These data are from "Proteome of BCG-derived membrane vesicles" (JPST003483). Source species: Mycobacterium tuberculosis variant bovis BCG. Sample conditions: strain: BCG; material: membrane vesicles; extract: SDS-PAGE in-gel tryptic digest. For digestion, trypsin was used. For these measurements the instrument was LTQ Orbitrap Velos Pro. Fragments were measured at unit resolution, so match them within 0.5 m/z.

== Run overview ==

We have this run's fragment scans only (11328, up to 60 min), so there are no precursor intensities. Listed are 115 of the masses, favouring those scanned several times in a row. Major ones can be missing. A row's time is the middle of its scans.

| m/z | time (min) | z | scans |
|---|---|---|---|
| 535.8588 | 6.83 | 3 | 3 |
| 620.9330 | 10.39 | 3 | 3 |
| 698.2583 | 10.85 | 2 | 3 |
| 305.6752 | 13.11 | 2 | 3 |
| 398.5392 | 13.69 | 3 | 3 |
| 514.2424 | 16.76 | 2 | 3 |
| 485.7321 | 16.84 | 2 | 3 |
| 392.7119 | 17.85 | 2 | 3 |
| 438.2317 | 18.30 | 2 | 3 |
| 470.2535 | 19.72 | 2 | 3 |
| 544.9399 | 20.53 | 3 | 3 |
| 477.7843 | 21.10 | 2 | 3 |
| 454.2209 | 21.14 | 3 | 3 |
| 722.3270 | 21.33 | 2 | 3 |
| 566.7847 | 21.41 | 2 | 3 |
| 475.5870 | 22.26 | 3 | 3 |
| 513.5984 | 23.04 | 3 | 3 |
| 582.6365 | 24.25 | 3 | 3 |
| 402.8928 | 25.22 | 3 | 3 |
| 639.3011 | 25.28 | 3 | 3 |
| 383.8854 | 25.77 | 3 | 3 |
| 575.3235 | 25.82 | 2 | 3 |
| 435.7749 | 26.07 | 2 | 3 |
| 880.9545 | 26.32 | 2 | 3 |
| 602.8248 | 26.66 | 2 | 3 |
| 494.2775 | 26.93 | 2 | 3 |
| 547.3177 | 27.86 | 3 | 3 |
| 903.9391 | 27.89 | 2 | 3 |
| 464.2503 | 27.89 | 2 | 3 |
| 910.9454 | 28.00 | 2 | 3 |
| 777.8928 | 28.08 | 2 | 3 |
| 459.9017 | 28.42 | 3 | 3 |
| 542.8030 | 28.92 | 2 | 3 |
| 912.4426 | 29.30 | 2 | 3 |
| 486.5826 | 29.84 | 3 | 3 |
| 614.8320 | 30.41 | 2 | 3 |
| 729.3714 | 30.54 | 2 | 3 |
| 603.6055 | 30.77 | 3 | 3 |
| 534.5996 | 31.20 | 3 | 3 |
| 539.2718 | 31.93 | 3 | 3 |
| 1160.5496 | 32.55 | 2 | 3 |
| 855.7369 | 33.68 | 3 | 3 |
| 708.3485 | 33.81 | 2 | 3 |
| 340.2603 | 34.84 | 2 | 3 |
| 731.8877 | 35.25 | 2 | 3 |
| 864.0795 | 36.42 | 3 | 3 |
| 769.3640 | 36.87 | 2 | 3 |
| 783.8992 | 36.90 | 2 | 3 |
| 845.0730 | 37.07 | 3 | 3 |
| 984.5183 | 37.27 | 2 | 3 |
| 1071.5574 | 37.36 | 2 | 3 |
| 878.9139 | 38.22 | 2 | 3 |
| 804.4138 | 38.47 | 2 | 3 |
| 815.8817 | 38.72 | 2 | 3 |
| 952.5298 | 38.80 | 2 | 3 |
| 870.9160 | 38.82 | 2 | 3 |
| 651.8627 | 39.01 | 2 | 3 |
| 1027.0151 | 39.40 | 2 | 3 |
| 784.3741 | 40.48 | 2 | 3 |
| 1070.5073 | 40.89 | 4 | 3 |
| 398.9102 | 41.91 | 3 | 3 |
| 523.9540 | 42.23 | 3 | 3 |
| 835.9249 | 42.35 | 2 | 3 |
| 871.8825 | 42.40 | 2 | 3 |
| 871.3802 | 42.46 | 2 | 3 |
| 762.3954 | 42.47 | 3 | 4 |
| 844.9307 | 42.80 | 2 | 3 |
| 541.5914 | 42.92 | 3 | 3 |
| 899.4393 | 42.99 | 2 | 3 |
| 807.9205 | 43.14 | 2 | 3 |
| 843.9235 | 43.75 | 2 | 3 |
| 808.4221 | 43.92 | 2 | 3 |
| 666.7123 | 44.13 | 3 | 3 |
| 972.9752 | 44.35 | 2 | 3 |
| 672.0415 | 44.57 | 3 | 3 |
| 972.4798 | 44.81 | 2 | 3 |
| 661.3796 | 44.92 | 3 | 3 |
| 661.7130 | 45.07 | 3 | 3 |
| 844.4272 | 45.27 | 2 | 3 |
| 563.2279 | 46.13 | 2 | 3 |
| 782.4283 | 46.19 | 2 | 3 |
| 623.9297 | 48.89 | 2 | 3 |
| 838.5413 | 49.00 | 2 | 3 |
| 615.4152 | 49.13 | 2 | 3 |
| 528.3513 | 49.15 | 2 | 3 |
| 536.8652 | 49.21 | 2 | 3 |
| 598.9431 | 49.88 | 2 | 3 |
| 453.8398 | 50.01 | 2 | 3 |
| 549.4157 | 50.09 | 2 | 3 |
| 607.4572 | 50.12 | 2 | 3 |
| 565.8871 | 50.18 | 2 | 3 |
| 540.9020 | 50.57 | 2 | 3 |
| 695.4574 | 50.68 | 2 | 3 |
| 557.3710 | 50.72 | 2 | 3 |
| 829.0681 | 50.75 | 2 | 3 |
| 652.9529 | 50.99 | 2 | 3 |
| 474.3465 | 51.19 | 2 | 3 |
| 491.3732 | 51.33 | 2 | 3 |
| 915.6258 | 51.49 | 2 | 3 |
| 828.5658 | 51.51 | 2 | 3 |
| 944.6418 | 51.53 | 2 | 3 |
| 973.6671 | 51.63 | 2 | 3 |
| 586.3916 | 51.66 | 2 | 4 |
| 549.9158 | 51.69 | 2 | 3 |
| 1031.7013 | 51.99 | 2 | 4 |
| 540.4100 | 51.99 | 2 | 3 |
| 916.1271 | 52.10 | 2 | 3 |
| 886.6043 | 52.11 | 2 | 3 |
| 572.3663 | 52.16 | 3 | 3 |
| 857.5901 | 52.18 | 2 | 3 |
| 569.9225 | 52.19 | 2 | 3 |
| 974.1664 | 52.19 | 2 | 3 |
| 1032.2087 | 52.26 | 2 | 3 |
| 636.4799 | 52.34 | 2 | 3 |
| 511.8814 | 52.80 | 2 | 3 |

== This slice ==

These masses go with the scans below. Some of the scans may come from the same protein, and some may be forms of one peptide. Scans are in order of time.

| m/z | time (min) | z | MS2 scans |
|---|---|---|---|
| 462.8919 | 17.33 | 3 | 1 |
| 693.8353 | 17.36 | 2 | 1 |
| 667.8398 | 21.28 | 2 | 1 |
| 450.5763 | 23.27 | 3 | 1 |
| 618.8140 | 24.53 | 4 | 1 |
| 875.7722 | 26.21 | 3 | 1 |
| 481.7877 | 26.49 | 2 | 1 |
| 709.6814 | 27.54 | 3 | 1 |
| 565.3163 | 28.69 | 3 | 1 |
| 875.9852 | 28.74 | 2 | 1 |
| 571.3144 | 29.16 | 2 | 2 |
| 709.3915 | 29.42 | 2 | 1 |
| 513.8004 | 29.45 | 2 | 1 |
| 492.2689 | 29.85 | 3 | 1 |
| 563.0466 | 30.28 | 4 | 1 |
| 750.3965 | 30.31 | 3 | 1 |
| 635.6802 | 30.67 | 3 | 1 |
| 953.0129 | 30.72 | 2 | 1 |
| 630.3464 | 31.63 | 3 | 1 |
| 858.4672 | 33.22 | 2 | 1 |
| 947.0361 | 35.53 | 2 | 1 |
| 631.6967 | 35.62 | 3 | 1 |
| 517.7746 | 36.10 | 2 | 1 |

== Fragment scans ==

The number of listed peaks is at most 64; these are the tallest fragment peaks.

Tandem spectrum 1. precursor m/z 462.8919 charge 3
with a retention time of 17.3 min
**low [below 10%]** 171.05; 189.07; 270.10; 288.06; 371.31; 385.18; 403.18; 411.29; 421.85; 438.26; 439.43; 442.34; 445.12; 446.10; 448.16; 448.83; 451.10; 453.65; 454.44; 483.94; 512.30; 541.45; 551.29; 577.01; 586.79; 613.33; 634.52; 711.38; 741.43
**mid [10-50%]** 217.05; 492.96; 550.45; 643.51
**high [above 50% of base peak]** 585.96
Peptide: TDADAATQTTHVR (confidence 0.99)
Peak identities:
585.96 → y(11) 2+
550.45 → y(10) 2+
492.96 → y(9) 2+
643.51 → y(12) 2+
217.05 → b(2)
577.01 → y(11)-H2O 2+
421.85 → y(7) 2+
189.07 → a(2)
448.16 → y(8)-H2O 2+
288.06 → b(3)
613.33 → y(5)
741.43 → y(6)

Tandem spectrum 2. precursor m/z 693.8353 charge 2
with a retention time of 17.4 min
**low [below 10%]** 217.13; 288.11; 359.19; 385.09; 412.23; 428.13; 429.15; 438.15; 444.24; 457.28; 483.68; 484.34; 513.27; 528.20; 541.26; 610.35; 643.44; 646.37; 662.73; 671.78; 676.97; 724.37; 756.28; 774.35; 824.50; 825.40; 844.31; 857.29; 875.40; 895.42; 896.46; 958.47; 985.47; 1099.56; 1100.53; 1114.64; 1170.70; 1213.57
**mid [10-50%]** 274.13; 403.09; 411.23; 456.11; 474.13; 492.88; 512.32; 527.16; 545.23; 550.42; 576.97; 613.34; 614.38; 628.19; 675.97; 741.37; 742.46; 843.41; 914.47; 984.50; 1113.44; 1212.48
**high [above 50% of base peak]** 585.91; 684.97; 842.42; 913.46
Same neutral mass as scan 1, at another charge and at about the same time. Recurring here: scan 1's b(2), b(3), y(5), y(6), y(9) 2+, y(10) 2+, y(11) 2+ and y(12) 2+.
Peptide: TDADAATQTTHVR (confidence 0.99)
Peak identities:
842.42 → y(7)
585.91 → y(11) 2+
684.97 → prec-H2O 2+
913.46 → y(8)
741.37 → y(6)
613.34 → y(5)
843.41 → y(7) iso1
914.47 → y(8) iso1
411.23 → y(3)
492.88 → y(9) 2+
512.32 → y(4)
984.50 → y(9)
576.97 → y(11)-H2O 2+
550.42 → y(10) 2+
403.09 → b(4)
527.16 → b(6)-H2O
742.46 → y(6) iso1
1212.48 → b(12)
545.23 → b(6)
614.38 → y(5) iso1
474.13 → b(5)
456.11 → b(5)-H2O
1113.44 → b(11)
628.19 → b(7)-H2O
274.13 → y(2)
985.47 → y(9) iso1
1099.56 → y(10)
643.44 → y(12) 2+
824.50 → y(7)-H2O
385.09 → b(4)-H2O
412.23 → y(3) iso1
896.46 → y(8)-NH3
1170.70 → y(11)
513.27 → y(4) iso1
895.42 → y(8)-H2O
1213.57 → b(12) iso1
646.37 → b(7)
1100.53 → y(10) iso1
875.40 → b(9)
288.11 → b(3)
217.13 → b(2)
774.35 → b(8)
857.29 → b(9)-H2O
756.28 → b(8)-H2O
958.47 → b(10)-H2O
724.37 → y(6)-NH3

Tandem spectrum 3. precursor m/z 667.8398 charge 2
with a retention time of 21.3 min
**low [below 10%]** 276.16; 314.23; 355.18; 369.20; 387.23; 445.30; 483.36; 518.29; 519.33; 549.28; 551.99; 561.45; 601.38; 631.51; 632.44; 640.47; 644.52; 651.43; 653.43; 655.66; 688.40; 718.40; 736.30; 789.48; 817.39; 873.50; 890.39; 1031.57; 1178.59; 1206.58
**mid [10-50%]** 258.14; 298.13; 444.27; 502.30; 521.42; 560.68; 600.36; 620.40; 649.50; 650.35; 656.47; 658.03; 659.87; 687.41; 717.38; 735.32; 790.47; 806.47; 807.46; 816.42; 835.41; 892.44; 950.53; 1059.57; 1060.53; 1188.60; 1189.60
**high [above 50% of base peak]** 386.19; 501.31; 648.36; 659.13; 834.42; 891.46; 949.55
Peptide: RGGDYVSVGPAEK (confidence 0.99)
Peak identities:
834.42 → b(8)
891.46 → b(9)
501.31 → y(5)
659.13 → prec-H2O 2+
949.55 → y(9)
648.36 → b(6)
386.19 → b(4)
1188.60 → b(12)
1059.57 → b(11)
735.32 → b(7)
649.50 → b(6) iso1
835.41 → b(8) iso1
892.44 → b(9) iso1
444.27 → y(4)
1189.60 → b(12) iso1
950.53 → y(9) iso1
687.41 → y(7)
600.36 → y(6)
1060.53 → b(11) iso1
502.30 → y(5) iso1
816.42 → b(8)-H2O
258.14 → y(2)-H2O
717.38 → b(7)-H2O
276.16 → y(2)
483.36 → y(5)-H2O
549.28 → b(5)
369.20 → b(4)-NH3
736.30 → b(7) iso1
688.40 → y(7) iso1
387.23 → b(4) iso1
1031.57 → a(11)
601.38 → y(6) iso1
445.30 → y(4) iso1
1178.59 → y(12)
873.50 → b(9)-H2O

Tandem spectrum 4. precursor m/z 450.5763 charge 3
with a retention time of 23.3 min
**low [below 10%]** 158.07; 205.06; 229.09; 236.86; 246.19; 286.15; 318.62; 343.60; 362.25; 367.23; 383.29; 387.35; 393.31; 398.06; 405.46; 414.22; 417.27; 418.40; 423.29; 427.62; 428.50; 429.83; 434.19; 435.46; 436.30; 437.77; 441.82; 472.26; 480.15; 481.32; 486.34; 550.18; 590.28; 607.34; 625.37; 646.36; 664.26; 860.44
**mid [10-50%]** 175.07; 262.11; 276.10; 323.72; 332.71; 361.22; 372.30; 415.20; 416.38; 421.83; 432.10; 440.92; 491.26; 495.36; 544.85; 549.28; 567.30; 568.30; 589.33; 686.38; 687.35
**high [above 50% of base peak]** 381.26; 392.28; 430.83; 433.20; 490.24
Peptide: ASHALSPPVEVSR (confidence 0.99)
Peak identities:
392.28 → y(7) 2+
490.24 → y(4)
430.83 → b(9) 2+
381.26 → b(8) 2+
567.30 → b(6)
686.38 → y(6)
332.71 → b(7) 2+
495.36 → b(10) 2+
589.33 → y(5)
175.07 → y(1)
361.22 → y(3)
323.72 → b(7)-H2O 2+
421.83 → b(9)-H2O 2+
491.26 → y(4) iso1
372.30 → b(8)-H2O 2+
687.35 → y(6) iso1
262.11 → y(2)
568.30 → b(6) iso1
549.28 → b(6)-H2O
544.85 → b(11) 2+
343.60 → y(6) 2+
590.28 → y(5) iso1
664.26 → b(7)
158.07 → y(1)-NH3
860.44 → b(9)
646.36 → b(7)-H2O
362.25 → y(3) iso1
367.23 → b(4)
472.26 → y(4)-H2O
550.18 → b(6)-H2O iso1

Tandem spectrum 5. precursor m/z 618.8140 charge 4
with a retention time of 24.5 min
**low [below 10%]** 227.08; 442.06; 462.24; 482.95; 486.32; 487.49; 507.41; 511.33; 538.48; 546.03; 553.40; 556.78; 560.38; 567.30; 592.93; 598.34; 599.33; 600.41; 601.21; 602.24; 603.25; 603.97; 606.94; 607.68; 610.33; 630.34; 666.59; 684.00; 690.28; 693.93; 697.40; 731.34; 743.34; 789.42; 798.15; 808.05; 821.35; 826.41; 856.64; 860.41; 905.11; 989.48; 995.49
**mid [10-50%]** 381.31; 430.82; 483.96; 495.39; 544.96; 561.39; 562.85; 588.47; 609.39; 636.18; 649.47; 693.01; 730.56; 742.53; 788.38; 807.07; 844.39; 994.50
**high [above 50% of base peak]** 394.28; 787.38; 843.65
Against scan 4, the neutral mass is about 1122.52 Da heavier. The peaks in common include that scan's b(6), b(8) 2+, b(9), b(9) 2+ and b(11) 2+. Shifted by that mass, divided by the ion's charge: that scan's y(6) 2+ to 905.11 (y(16) 2+ here).
Peptide: ASHALSPPVEVSRQPEPEVDTAR (confidence 0.99)
Peak identities:
843.65 → b(16) 2+
787.38 → y(7)
394.28 → y(7) 2+
562.85 → b(16) 3+
693.01 → y(12) 2+
730.56 → b(14) 2+
807.07 → y(14) 2+
742.53 → y(13) 2+
495.39 → b(10) 2+ or y(13) 3+
544.96 → b(11) 2+
788.38 → y(7) iso1
430.82 → b(9) 2+
636.18 → y(17) 3+
561.39 → y(5)
588.47 → b(12) 2+
381.31 → b(8) 2+
649.47 → y(11) 2+
567.30 → b(6)
860.41 → b(9)
856.64 → y(15) 2+
666.59 → b(13) 2+
905.11 → y(16) 2+
690.28 → y(6)
989.48 → b(10)

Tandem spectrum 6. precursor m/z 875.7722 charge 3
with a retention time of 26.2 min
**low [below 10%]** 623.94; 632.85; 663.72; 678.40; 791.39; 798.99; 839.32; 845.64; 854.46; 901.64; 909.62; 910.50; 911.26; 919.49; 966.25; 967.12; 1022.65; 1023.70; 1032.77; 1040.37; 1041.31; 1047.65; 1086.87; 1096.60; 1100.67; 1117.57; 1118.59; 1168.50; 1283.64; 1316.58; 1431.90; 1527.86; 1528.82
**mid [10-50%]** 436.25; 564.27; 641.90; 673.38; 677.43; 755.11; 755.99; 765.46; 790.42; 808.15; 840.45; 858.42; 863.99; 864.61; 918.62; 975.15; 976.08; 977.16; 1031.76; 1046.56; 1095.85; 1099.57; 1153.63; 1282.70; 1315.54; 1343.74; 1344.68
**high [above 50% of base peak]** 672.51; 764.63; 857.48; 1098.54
Peptide: KPTTASSPSPGSPSPEAQQILQDSSK (confidence 0.99)
Peak identities:
764.63 → y(14) 2+
672.51 → y(12) 2+
1098.54 → b(12)
857.48 → b(9)
790.42 → y(7)
677.43 → y(6)
858.42 → b(9) iso1
975.15 → b(20) 2+
918.62 → y(8) or b(19) 2+
1282.70 → b(14)
1343.74 → y(12)
977.16 → y(19) 2+
641.90 → b(14) 2+
808.15 → y(15) 2+
1344.68 → y(12) iso1
436.25 → y(4)
1046.56 → y(9)
564.27 → y(5)
755.11 → b(16) 2+
1031.76 → b(21) 2+
1095.85 → b(22) 2+
840.45 → b(9)-NH3
791.39 → y(7) iso1
678.40 → y(6) iso1
632.85 → b(14)-H2O 2+
1283.64 → b(14) iso1
1117.57 → y(10)
845.64 → b(18)-H2O 2+
854.46 → b(18) 2+
798.99 → y(15)-H2O 2+
966.25 → b(20)-H2O 2+
909.62 → b(19)-H2O 2+
1527.86 → y(14)
1528.82 → y(14) iso1
1047.65 → y(9) iso1
1118.59 → y(10) iso1
623.94 → y(11) 2+
1022.65 → b(21)-H2O 2+

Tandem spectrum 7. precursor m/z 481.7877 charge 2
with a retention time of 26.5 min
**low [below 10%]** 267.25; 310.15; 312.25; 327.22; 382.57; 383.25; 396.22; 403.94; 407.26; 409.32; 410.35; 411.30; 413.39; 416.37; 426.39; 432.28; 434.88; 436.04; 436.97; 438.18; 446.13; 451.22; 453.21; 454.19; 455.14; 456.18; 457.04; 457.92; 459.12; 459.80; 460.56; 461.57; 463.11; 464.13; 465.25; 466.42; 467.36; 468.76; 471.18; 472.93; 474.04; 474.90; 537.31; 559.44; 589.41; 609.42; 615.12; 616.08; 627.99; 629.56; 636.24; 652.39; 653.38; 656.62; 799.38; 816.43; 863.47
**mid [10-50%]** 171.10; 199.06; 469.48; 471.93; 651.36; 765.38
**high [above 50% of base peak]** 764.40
Peptide: VVINNLYK (confidence 0.99)
Peak identities:
764.40 → y(6)
765.38 → y(6) iso1
199.06 → b(2)
651.36 → y(5)
171.10 → a(2)
863.47 → y(7)
310.15 → y(2)
653.38 → b(6)
816.43 → b(7)
312.25 → b(3)
652.39 → y(5) iso1
799.38 → b(7)-NH3

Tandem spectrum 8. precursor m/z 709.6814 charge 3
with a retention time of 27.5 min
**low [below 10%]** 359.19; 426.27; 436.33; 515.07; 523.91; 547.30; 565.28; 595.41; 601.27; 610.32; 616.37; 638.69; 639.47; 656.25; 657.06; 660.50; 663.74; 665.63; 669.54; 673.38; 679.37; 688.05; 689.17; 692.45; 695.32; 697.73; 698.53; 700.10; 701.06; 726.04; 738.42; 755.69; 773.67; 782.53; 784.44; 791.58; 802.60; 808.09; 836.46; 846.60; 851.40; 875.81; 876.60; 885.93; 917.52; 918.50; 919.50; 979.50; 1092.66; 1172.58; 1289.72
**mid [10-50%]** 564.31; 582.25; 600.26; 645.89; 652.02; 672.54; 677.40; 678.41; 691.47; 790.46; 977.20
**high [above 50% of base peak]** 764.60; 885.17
Against scan 6, the neutral mass is about 498.27 Da lighter. The peaks in common include scan 6's y(4), y(5), y(6), y(7), y(12) 2+, y(14) 2+, y(15) 2+ and y(19) 2+. Moved by the same mass, divided by the ion's charge: scan 6's b(9) to 359.19 (b(4) here), b(12) to 600.26 (b(7) here), b(14) to 784.44 (b(9) here), b(20) 2+ to 726.04 (b(15) 2+ here), b(21) 2+ to 782.53 (b(16) 2+ here).
Peptide: SSPSPGSPSPEAQQILQDSSK (confidence 0.99)
Peak identities:
764.60 → y(14) 2+
885.17 → y(17) 2+
677.40 → y(6)
600.26 → b(7)
672.54 → y(12) 2+
564.31 → y(5)
790.46 → y(7)
582.25 → b(7)-H2O
678.41 → y(6) iso1
977.20 → y(19) 2+
918.50 → y(8)
669.54 → b(14) 2+
726.04 → b(15) 2+
436.33 → y(4)
782.53 → b(16) 2+
359.19 → b(4)
601.27 → b(7) iso1
784.44 → b(9)
791.58 → y(7) iso1
808.09 → y(15) 2+
846.60 → b(17) 2+
836.46 → y(16) 2+
565.28 → y(5) iso1
547.30 → y(5)-NH3

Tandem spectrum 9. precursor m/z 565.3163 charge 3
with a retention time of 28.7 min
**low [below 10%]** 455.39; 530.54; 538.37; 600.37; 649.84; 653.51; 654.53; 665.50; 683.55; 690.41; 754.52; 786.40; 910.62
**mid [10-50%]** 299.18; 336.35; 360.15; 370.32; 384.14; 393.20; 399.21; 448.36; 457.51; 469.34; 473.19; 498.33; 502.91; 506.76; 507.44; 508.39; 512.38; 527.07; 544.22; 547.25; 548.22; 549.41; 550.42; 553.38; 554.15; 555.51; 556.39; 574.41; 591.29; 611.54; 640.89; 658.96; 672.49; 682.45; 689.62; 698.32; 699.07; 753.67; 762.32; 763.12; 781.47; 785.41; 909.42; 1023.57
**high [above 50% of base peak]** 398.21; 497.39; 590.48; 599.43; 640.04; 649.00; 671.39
Peptide: GLGAVVGQVQNPTIQGR (confidence 0.99)
Peak identities:
497.39 → b(6)
599.43 → y(11) 2+
649.00 → y(12) 2+
671.39 → y(6)
398.21 → b(5)
336.35 → y(6) 2+
512.38 → b(11) 2+
682.45 → b(8)
473.19 → y(4)
498.33 → b(6) iso1
506.76 → y(9) 2+
781.47 → b(9)
360.15 → y(3)
909.42 → b(10)
785.41 → y(7)
698.32 → y(13) 2+
457.51 → y(8) 2+
1023.57 → b(11)
299.18 → b(4)
672.49 → y(6) iso1
611.54 → b(13) 2+
762.32 → y(15) 2+
399.21 → b(5) iso1
574.41 → y(5)
786.40 → y(7) iso1
683.55 → b(8) iso1

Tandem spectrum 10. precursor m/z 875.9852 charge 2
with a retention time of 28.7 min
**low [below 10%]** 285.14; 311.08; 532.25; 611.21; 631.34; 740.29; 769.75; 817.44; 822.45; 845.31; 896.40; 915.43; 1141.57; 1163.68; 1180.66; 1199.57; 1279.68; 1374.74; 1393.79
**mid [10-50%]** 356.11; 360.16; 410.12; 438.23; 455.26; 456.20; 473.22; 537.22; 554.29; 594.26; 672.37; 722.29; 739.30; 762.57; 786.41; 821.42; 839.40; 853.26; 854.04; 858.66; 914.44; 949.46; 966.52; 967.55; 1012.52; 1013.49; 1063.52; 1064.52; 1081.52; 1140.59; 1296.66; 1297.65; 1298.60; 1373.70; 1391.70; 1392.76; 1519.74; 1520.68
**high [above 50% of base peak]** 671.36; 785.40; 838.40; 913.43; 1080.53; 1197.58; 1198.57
Compared with scan 9, the neutral mass is about 57.03 Da heavier. Shared peaks include scan 9's y(3), y(4), y(6), y(7) and y(15) 2+. Shifted by that mass: scan 9's b(4) to 356.11, b(5) to 455.26, b(6) to 554.29, b(8) to 739.30, b(9) to 838.40.
Peptide: (+57.02)-GLGAVVGQVQNPTIQGR (confidence 0.60)
Peak identities:
1197.58 → y(11)
671.36 → y(6)
785.40 → y(7)
913.43 → y(8)
1198.57 → y(11) iso1
1080.53 → b(11)
838.40 → b(9)
1296.66 → y(12)
966.52 → b(10)
1012.52 → y(9)
1297.65 → y(12) iso1
672.37 → y(6) iso1
914.44 → y(8) iso1
360.16 → y(3)
1391.70 → b(14)
786.41 → y(7) iso1
839.40 → b(9) iso1
1081.52 → b(11) iso1
1013.49 → y(9) iso1
537.22 → b(6)-NH3
1392.76 → b(14) iso1
455.26 → b(5)
739.30 → b(8)
1140.59 → y(10)
1520.68 → b(15) iso1
722.29 → b(8)-NH3
1063.52 → b(11)-NH3
1519.74 → b(15)
554.29 → b(6)
967.55 → b(10) iso1
821.42 → b(9)-NH3
762.57 → y(15) 2+
356.11 → b(4)
1373.70 → b(14)-H2O
1064.52 → b(11)-NH3 iso1
594.26 → b(7)-NH3
438.23 → b(5)-NH3
949.46 → b(10)-NH3
473.22 → y(4)
1141.57 → y(10) iso1
740.29 → b(8) iso1
1279.68 → y(12)-NH3
611.21 → b(7)
1180.66 → y(11)-NH3
285.14 → b(3)
896.40 → y(8)-NH3
822.45 → b(9)-NH3 iso1

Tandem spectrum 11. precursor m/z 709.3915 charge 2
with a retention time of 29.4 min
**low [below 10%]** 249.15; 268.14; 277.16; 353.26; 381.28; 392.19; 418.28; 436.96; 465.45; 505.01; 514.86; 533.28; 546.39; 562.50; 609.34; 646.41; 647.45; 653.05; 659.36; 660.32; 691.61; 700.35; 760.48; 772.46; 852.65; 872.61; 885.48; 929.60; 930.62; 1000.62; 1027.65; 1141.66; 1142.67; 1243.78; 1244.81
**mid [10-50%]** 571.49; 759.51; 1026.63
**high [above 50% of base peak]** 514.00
Peptide: IYDPGIILDKDR (confidence 0.99)
Peak identities:
514.00 → y(9) 2+
1026.63 → y(9)
571.49 → y(10) 2+
759.51 → y(6)
1027.65 → y(9) iso1
646.41 → y(5)
418.28 → y(3)
1141.66 → y(10)
653.05 → y(11) 2+
659.36 → b(6)
760.48 → y(6) iso1
533.28 → y(4)
392.19 → b(3)
1142.67 → y(10) iso1
929.60 → y(8)
505.01 → y(9)-H2O 2+
1243.78 → b(11)
772.46 → b(7)
647.45 → y(5) iso1
249.15 → a(2)
1000.62 → b(9)
1244.81 → b(11) iso1
660.32 → b(6) iso1
930.62 → y(8) iso1
277.16 → b(2)

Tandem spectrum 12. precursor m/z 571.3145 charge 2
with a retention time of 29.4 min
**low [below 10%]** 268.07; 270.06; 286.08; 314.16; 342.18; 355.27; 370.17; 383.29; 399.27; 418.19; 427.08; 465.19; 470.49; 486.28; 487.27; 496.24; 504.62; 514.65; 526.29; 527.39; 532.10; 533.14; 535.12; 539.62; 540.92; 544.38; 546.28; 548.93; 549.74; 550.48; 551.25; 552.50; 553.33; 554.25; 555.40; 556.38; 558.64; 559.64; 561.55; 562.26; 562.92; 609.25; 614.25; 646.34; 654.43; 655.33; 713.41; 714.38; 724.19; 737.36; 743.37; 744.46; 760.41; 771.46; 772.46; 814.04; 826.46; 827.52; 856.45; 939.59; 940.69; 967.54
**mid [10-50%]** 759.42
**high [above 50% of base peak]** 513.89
Relative to scan 11, the neutral mass is about 276.15 Da lighter. Recurring here: scan 11's y(3), y(4), y(5), y(6) and y(9) 2+. Moved by the same mass: scan 11's b(6) to 383.29 (b(4) here), b(7) to 496.24 (b(5) here).
Peptide: DPGIILDKDR (confidence 0.99)
Peak identities:
513.89 → y(9) 2+
759.42 → y(6)
418.19 → y(3)
646.34 → y(5)
760.41 → y(6) iso1
383.29 → b(4)
496.24 → b(5)
533.14 → y(4)
609.25 → b(6)
355.27 → a(4)
270.06 → b(3)

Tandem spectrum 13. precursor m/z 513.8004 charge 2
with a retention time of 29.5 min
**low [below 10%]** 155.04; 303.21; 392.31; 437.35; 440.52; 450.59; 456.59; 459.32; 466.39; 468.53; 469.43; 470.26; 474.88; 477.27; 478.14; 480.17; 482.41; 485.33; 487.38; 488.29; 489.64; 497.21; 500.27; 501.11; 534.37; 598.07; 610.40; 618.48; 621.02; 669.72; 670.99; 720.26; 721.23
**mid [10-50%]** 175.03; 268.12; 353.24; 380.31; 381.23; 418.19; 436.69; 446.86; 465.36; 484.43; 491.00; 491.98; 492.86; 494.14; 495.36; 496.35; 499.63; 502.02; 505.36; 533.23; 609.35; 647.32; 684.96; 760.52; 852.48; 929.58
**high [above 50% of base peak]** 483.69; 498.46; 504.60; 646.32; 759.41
Relative to scan 12, this peptide measures about 115.03 Da lighter. Recurring here: that scan's y(3), y(4), y(5) and y(6). Shifted by that mass: scan 12's b(3) to 155.04 (b(2) here), b(4) to 268.12 (b(3) here), b(5) to 381.23 (b(4) here).
Peptide: PGIILDKDR (confidence 0.99)
Peak identities:
646.32 → y(5)
759.41 → y(6)
504.60 → prec-H2O 2+
418.19 → y(3)
465.36 → y(8) 2+
268.12 → b(3)
533.23 → y(4)
609.35 → b(6)
381.23 → b(4)
647.32 → y(5) iso1
353.24 → a(4)
760.52 → y(6) iso1
852.48 → b(8)
175.03 → y(1)
436.69 → y(7) 2+
929.58 → y(8)
380.31 → y(6) 2+
610.40 → b(6) iso1
155.04 → b(2)
534.37 → y(4) iso1
477.27 → b(5)-NH3

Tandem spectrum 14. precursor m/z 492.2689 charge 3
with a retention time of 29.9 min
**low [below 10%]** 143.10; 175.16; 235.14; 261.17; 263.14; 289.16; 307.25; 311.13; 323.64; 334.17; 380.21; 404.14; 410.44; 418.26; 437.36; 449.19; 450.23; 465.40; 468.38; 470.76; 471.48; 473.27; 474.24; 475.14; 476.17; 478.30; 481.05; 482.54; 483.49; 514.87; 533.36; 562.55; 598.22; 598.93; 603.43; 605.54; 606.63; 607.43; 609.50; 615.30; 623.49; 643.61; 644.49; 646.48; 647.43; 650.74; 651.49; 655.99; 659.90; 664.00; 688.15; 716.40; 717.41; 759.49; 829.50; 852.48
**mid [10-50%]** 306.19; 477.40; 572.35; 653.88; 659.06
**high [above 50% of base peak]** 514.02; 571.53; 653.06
Relative to scan 11, the neutral mass is about 57.02 Da heavier. Recurring here: scan 11's y(3), y(4), y(5), y(6), y(9) 2+, y(10) 2+ and y(11) 2+. Moved by the same mass: that scan's b(2) to 334.17, b(3) to 449.19, b(6) to 716.40, b(7) to 829.50.
Peptide: (+57.02)-IYDPGIILDKDR (confidence 0.85)
Peak identities:
571.53 → y(10) 2+
653.06 → y(11) 2+
514.02 → y(9) 2+
306.19 → a(2)
449.19 → b(3)
646.48 → y(5)
533.36 → y(4)
716.40 → b(6)
334.17 → b(2)
759.49 → y(6)
603.43 → b(5)
418.26 → y(3)
450.23 → b(3) iso1
175.16 → y(1)
380.21 → y(6) 2+
829.50 → b(7)
647.43 → y(5) iso1
717.41 → b(6) iso1

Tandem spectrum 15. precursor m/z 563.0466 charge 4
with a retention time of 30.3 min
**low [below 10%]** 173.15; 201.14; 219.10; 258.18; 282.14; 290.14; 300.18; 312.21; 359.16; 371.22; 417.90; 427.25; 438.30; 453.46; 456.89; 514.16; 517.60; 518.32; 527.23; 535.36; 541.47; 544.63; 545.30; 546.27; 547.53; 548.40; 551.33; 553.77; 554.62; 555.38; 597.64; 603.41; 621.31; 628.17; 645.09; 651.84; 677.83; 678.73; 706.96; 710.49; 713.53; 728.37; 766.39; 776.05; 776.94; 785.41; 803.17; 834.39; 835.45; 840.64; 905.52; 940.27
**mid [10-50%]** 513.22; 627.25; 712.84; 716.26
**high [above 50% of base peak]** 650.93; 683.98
Peptide: LSVAAQEPQHVTIFTLSDHR (confidence 0.99)
Peak identities:
683.98 → y(18) 3+
650.93 → y(17) 3+
627.25 → y(5)
712.84 → y(19) 3+
776.05 → y(13) 2+
282.14 → b(3)-H2O
603.41 → y(15) 3+
201.14 → b(2)
840.64 → y(14) 2+
371.22 → b(4)
628.17 → y(5) iso1

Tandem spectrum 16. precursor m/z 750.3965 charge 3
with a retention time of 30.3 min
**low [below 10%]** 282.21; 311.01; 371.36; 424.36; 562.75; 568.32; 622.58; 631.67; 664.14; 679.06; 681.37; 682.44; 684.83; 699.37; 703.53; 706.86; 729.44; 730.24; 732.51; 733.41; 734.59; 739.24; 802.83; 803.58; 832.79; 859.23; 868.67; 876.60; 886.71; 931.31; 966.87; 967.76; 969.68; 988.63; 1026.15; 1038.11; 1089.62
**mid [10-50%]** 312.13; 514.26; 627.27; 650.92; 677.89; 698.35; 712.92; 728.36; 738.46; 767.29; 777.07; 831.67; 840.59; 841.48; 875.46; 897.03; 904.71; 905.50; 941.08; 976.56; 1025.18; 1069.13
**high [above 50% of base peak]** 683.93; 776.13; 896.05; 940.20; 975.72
Same neutral mass as scan 15, in a different charge state and at about the same time. The peaks in common include that scan's b(4), y(5), y(13) 2+, y(14) 2+, y(17) 3+, y(18) 3+ and y(19) 3+.
Peptide: LSVAAQEPQHVTIFTLSDHR (confidence 0.99)
Peak identities:
940.20 → y(16) 2+
975.72 → y(17) 2+
683.93 → y(18) 3+
776.13 → y(13) 2+
904.71 → y(15) 2+
650.92 → y(17) 3+
840.59 → y(14) 2+
1025.18 → y(18) 2+
712.92 → y(19) 3+
875.46 → y(7)
627.27 → y(5)
728.36 → y(6)
312.13 → y(2)
514.26 → y(4)
876.60 → y(7) iso1
622.58 → b(12)-H2O 2+
1089.62 → y(9)
631.67 → b(12) 2+
282.21 → b(3)-H2O
729.44 → y(6) iso1
988.63 → y(8)
681.37 → b(7)-H2O
1038.11 → b(19) 2+
371.36 → b(4)
868.67 → b(16) 2+
969.68 → b(18) 2+

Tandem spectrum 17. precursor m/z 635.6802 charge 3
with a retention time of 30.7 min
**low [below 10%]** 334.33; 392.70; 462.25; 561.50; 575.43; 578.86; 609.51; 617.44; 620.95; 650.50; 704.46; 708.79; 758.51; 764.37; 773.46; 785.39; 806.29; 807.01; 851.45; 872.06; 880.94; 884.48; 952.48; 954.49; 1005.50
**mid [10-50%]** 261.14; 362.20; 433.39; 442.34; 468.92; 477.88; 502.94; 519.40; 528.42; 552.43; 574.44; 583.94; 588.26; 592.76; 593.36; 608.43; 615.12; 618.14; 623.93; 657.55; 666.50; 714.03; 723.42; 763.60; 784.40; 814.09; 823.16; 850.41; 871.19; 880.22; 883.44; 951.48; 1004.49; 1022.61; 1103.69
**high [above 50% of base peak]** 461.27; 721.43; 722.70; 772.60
Peptide: M(+15.99)KPNTPVVATEFLVTNK (confidence 0.99)
Peak identities:
772.60 → b(14) 2+
461.27 → y(4)
722.70 → b(13) 2+
721.43 → y(6)
362.20 → y(3)
823.16 → b(15) 2+
763.60 → b(14)-H2O 2+
583.94 → b(11)-H2O 2+
784.40 → b(7)
592.76 → b(11) 2+
714.03 → b(13)-H2O 2+
574.44 → y(5)
477.88 → b(9) 2+
951.48 → y(8)
666.50 → b(12) 2+
552.43 → y(10)-H2O 2+
814.09 → b(15)-H2O 2+
850.41 → y(7)
880.22 → b(16) 2+
502.94 → y(9)-H2O 2+
468.92 → b(9)-H2O 2+
883.44 → b(8)
433.39 → b(8)-H2O 2+
442.34 → b(8) 2+
519.40 → b(10)-H2O 2+
528.42 → b(10) 2+
1004.49 → y(9)-H2O
657.55 → b(12)-H2O 2+
1022.61 → y(9)
588.26 → b(5)
261.14 → y(2)
462.25 → y(4) iso1
952.48 → y(8) iso1
575.43 → y(5) iso1
561.50 → y(10) 2+
1005.50 → y(9)-H2O iso1
392.70 → b(7) 2+
650.50 → y(12)-H2O 2+
785.39 → b(7) iso1
851.45 → y(7) iso1
884.48 → b(8) iso1
954.49 → b(9)
704.46 → y(6)-NH3

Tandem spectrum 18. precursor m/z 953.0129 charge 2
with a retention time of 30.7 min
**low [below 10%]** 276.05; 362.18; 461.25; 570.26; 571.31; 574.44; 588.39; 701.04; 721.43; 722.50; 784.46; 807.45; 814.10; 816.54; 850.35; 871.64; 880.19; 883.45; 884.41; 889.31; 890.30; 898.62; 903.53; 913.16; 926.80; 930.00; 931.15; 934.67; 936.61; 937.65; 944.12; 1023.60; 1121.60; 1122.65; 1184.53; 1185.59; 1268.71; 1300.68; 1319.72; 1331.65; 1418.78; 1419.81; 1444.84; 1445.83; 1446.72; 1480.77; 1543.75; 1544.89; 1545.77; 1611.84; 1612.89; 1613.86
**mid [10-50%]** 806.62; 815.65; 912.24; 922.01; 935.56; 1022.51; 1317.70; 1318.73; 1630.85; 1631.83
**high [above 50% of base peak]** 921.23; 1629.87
The same neutral mass as scan 17, at another charge and at about the same time. Recurring here: scan 17's b(7), b(8), y(3), y(4), y(5), y(6), y(7) and y(9).
Peptide: M(+15.99)KPNTPVVATEFLVTNK (confidence 0.99)
Peak identities:
1629.87 → y(15)
1317.70 → y(12)
1630.85 → y(15) iso1
815.65 → y(15) 2+
1318.73 → y(12) iso1
1022.51 → y(9)
806.62 → y(15)-H2O 2+
1121.60 → y(10)
1543.75 → b(14)
1544.89 → b(14) iso1
944.12 → prec-H2O 2+
883.45 → b(8)
1023.60 → y(9) iso1
721.43 → y(6)
362.18 → y(3)
461.25 → y(4)
1612.89 → y(15)-NH3
1419.81 → y(13) iso1
1418.78 → y(13)
1444.84 → b(13)
1611.84 → y(15)-H2O
588.39 → b(5)
570.26 → b(5)-H2O
1122.65 → y(10) iso1
1184.53 → b(11)
1613.86 → y(15)-NH3 iso1
850.35 → y(7)
276.05 → b(2)
574.44 → y(5)
784.46 → b(7)
884.41 → b(8) iso1
1300.68 → y(12)-NH3
1445.83 → b(13) iso1
1185.59 → b(11) iso1
1331.65 → b(12)

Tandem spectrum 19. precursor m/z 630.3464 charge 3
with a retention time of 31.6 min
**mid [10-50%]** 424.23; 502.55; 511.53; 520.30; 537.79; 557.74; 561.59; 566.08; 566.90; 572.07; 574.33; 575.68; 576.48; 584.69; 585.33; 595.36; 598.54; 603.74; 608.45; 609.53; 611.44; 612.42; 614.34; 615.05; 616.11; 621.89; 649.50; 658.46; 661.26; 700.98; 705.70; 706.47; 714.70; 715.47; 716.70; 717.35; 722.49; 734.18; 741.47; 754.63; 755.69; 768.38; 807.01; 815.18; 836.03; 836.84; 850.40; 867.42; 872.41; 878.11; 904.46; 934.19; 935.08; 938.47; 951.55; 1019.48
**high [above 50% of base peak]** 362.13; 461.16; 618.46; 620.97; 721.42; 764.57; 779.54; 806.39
Compared with scan 18, the neutral mass is about 15.99 Da lighter. The peaks in common include that scan's y(3), y(4), y(5), y(6) and y(7). Shifted by that mass: scan 18's b(5) to 572.07, b(7) to 768.38, b(8) to 867.42.
Peptide: MKPNTPVVATEFLVTNK (confidence 0.99)
Peak identities:
461.16 → y(4)
721.42 → y(6)
764.57 → b(14) 2+
362.13 → y(3)
815.18 → b(15) 2+ or y(15) 2+
584.69 → b(11) 2+
574.33 → y(5)
714.70 → b(13) 2+
951.55 → y(8)
649.50 → b(12)-H2O 2+
658.46 → b(12) 2+
850.40 → y(7)
867.42 → b(8)
768.38 → b(7)
520.30 → b(10) 2+
722.49 → y(6) iso1
561.59 → y(10) 2+
572.07 → b(5)
938.47 → b(9)

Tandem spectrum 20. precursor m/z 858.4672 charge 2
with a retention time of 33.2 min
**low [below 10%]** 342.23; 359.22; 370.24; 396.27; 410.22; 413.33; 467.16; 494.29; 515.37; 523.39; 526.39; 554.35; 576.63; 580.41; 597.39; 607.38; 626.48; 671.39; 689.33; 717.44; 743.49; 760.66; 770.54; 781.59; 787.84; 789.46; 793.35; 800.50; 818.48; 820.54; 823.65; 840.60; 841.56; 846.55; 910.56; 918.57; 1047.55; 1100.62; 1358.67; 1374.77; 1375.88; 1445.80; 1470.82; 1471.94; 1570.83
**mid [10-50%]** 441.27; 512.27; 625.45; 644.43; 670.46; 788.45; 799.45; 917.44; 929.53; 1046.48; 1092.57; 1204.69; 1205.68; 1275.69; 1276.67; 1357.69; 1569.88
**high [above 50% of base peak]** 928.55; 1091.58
Peptide: AAGAAVALYEEPDVLVK (confidence 0.99)
Peak identities:
1091.58 → y(9)
928.55 → y(8)
1275.69 → y(11)
670.46 → y(6)
1204.69 → y(10)
799.45 → y(7)
1046.48 → b(11)
788.45 → b(9)
625.45 → b(8)
1092.57 → y(9) iso1
917.44 → b(10)
1357.69 → b(14)
1205.68 → y(10) iso1
929.53 → y(8) iso1
1276.67 → y(11) iso1
1569.88 → b(16)
441.27 → b(6)
512.27 → b(7)
1374.77 → y(12)
1047.55 → b(11) iso1
359.22 → y(3)
1358.67 → b(14) iso1
770.54 → b(9)-H2O
1470.82 → b(15)
607.38 → b(8)-H2O
1570.83 → b(16) iso1
671.39 → y(6) iso1
800.50 → y(7) iso1
413.33 → a(6)
918.57 → b(10) iso1
597.39 → a(8)
910.56 → y(8)-H2O
626.48 → b(8) iso1
1445.80 → y(13)
789.46 → b(9) iso1
1375.88 → y(12) iso1
1471.94 → b(15) iso1
494.29 → b(7)-H2O

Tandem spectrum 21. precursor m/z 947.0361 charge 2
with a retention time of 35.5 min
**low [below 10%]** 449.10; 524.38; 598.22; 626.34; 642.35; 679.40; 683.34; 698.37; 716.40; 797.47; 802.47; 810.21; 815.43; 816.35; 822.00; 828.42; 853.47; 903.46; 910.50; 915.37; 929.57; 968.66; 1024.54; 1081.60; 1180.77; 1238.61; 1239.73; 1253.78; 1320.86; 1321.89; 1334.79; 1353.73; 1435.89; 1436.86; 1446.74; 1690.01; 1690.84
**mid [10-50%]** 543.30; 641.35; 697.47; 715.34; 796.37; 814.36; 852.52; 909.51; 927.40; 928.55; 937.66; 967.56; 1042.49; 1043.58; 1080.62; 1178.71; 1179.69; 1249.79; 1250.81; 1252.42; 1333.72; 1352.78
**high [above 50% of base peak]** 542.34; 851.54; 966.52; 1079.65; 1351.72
Peptide: VSGTIDAAVIDPIVPQLGK (confidence 0.99)
Peak identities:
542.34 → y(5)
1079.65 → y(10)
966.52 → y(9)
851.54 → y(8)
1351.72 → b(14)
1352.78 → b(14) iso1
1080.62 → y(10) iso1
1178.71 → y(11)
1042.49 → b(11)
927.40 → b(10)
796.37 → b(9)-H2O
967.56 → y(9) iso1
852.52 → y(8) iso1
543.30 → y(5) iso1
814.36 → b(9)
715.34 → b(8)
909.51 → b(10)-H2O
1179.69 → y(11) iso1
1249.79 → y(12)
1043.58 → b(11) iso1
697.47 → b(8)-H2O
1333.72 → b(14)-H2O
1250.81 → y(12) iso1
641.35 → y(6)
928.55 → b(10) iso1
1435.89 → y(14)
797.47 → b(9)-H2O iso1
1334.79 → b(14)-H2O iso1
815.43 → b(9) iso1
1320.86 → y(13)
642.35 → y(6) iso1
698.37 → b(8)-H2O iso1
626.34 → b(7)-H2O
524.38 → y(5)-H2O
1024.54 → b(11)-H2O
1436.86 → y(14) iso1
716.40 → b(8) iso1
1321.89 → y(13) iso1

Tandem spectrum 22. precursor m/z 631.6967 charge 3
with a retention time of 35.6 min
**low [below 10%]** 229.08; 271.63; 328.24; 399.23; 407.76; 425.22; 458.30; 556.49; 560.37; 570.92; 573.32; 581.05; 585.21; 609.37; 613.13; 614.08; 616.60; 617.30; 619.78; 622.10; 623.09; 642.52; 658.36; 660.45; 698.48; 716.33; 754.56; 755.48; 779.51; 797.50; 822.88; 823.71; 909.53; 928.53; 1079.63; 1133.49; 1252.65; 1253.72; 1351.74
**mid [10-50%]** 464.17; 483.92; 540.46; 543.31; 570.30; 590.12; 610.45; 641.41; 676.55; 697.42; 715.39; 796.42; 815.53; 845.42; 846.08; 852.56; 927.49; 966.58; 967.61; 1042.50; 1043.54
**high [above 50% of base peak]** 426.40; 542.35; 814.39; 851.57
The same neutral mass as scan 21, in a different charge state and at about the same time. Recurring here: scan 21's b(10), b(11), b(14), y(5), y(6), y(8), y(9) and y(10).
Peptide: VSGTIDAAVIDPIVPQLGK (confidence 0.99)
Peak identities:
426.40 → y(8) 2+
851.57 → y(8)
542.35 → y(5)
814.39 → b(9)
1042.50 → b(11)
715.39 → b(8)
966.58 → y(9)
483.92 → y(9) 2+
641.41 → y(6)
852.56 → y(8) iso1
676.55 → b(14) 2+
590.12 → y(11) 2+
796.42 → b(9)-H2O
927.49 → b(10)
815.53 → b(9) iso1
570.30 → b(12) 2+
967.61 → y(9) iso1
697.42 → b(8)-H2O
1043.54 → b(11) iso1
464.17 → b(10) 2+
543.31 → y(5) iso1
540.46 → y(10) 2+
754.56 → y(7)
716.33 → b(8) iso1
928.53 → b(10) iso1
909.53 → b(10)-H2O
1351.74 → b(14)
642.52 → y(6) iso1
616.60 → y(12)-H2O 2+
698.48 → b(8)-H2O iso1
1079.63 → y(10)
581.05 → y(11)-H2O 2+
1252.65 → b(13)
1253.72 → b(13) iso1
797.50 → b(9)-H2O iso1
755.48 → y(7) iso1
458.30 → b(5)
407.76 → b(9) 2+
573.32 → b(6)
271.63 → y(5) 2+

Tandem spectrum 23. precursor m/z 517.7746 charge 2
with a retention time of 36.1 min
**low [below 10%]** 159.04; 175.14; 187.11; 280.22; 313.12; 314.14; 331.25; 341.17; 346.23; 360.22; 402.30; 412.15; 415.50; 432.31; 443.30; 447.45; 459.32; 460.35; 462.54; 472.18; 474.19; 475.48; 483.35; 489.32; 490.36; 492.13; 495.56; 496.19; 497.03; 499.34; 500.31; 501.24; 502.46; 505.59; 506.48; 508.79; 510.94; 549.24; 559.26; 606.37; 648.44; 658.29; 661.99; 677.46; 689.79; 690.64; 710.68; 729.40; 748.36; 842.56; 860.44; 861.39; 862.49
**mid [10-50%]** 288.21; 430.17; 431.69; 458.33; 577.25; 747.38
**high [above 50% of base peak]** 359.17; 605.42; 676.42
Peptide: DGWAFVAIR (confidence 0.99)
Peak identities:
676.42 → y(6)
605.42 → y(5)
359.17 → b(3) or y(3)
430.17 → b(4)
458.33 → y(4)
577.25 → b(5)
431.69 → y(7) 2+
288.21 → y(2)
747.38 → b(7)
860.44 → b(8)
677.46 → y(6) iso1
159.04 → imm W
341.17 → b(3)-H2O
508.79 → prec-H2O 2+
658.29 → b(6)-H2O
559.26 → b(5)-H2O
606.37 → y(5) iso1
175.14 → y(1)
729.40 → b(7)-H2O
549.24 → a(5)
412.15 → b(4)-H2O
459.32 → y(4) iso1
861.39 → b(8) iso1
748.36 → b(7) iso1

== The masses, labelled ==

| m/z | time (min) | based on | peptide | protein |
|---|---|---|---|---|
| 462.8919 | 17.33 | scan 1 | TDADAATQTTHVR | Conserved exported protein of uncharacterized function (A0A045KCR7) |
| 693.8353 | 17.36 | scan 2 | TDADAATQTTHVR | Conserved exported protein of uncharacterized function (A0A045KCR7) |
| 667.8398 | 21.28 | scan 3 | RGGDYVSVGPAEK | lprF |
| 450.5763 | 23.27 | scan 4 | ASHALSPPVEVSR | Integral membrane protein (A0A045IRD1) |
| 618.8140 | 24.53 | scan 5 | ASHALSPPVEVSRQPEPEVDTAR | Integral membrane protein (A0A045IRD1) |
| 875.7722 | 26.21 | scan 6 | KPTTASSPSPGSPSPEAQQILQDSSK | lprF |
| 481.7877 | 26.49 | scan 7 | VVINNLYK | gyrA |
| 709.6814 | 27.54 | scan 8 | SSPSPGSPSPEAQQILQDSSK | lprF |
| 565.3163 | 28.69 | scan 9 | GLGAVVGQVQNPTIQGR | lprF |
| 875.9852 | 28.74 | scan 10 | (+57.02)-GLGAVVGQVQNPTIQGR (uncertain) | lprF, if the peptide is right |
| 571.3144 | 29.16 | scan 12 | DPGIILDKDR | lprF |
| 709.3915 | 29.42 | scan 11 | IYDPGIILDKDR | lprF |
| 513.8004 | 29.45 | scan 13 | PGIILDKDR | lprF |
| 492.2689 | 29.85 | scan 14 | (+57.02)-IYDPGIILDKDR | lprF |
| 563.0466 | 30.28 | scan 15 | LSVAAQEPQHVTIFTLSDHR | Conserved exported protein of uncharacterized function (A0A045KCR7) |
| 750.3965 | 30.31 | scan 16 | LSVAAQEPQHVTIFTLSDHR | Conserved exported protein of uncharacterized function (A0A045KCR7) |
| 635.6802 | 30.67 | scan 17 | M(+15.99)KPNTPVVATEFLVTNK | lprF |
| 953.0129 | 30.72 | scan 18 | M(+15.99)KPNTPVVATEFLVTNK | lprF |
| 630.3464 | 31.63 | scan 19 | MKPNTPVVATEFLVTNK | lprF |
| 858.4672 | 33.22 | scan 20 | AAGAAVALYEEPDVLVK | rne |
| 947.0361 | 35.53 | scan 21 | VSGTIDAAVIDPIVPQLGK | lprF |
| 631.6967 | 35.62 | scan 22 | VSGTIDAAVIDPIVPQLGK | lprF |
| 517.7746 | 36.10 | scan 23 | DGWAFVAIR | Conserved exported protein of uncharacterized function (A0A045KCR7) |

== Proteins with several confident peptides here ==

- Scans 1, 2, 15, 16 and 23: 3 peptides of Conserved exported protein of uncharacterized function (A4S10_03905, A0A045KCR7). These scans cover residues 182-190, 219-238 and 242-254 of its 352 residues.
- Scans 3, 6, 8, 9, 11, 12, 13, 14, 17, 18, 19, 21 and 22: 9 peptides of Putative diacylated glycolipid transporter LprF (lprF, P9WK47). These scans cover residues 42-67, 114-130, 136-177 and 188-206 of its 261 residues. Scan 10 may belong here too.
- Scans 4 and 5: 2 peptides of Integral membrane protein (A4S10_00329, A0A045IRD1). These scans cover residues 216-238 of its 238 residues.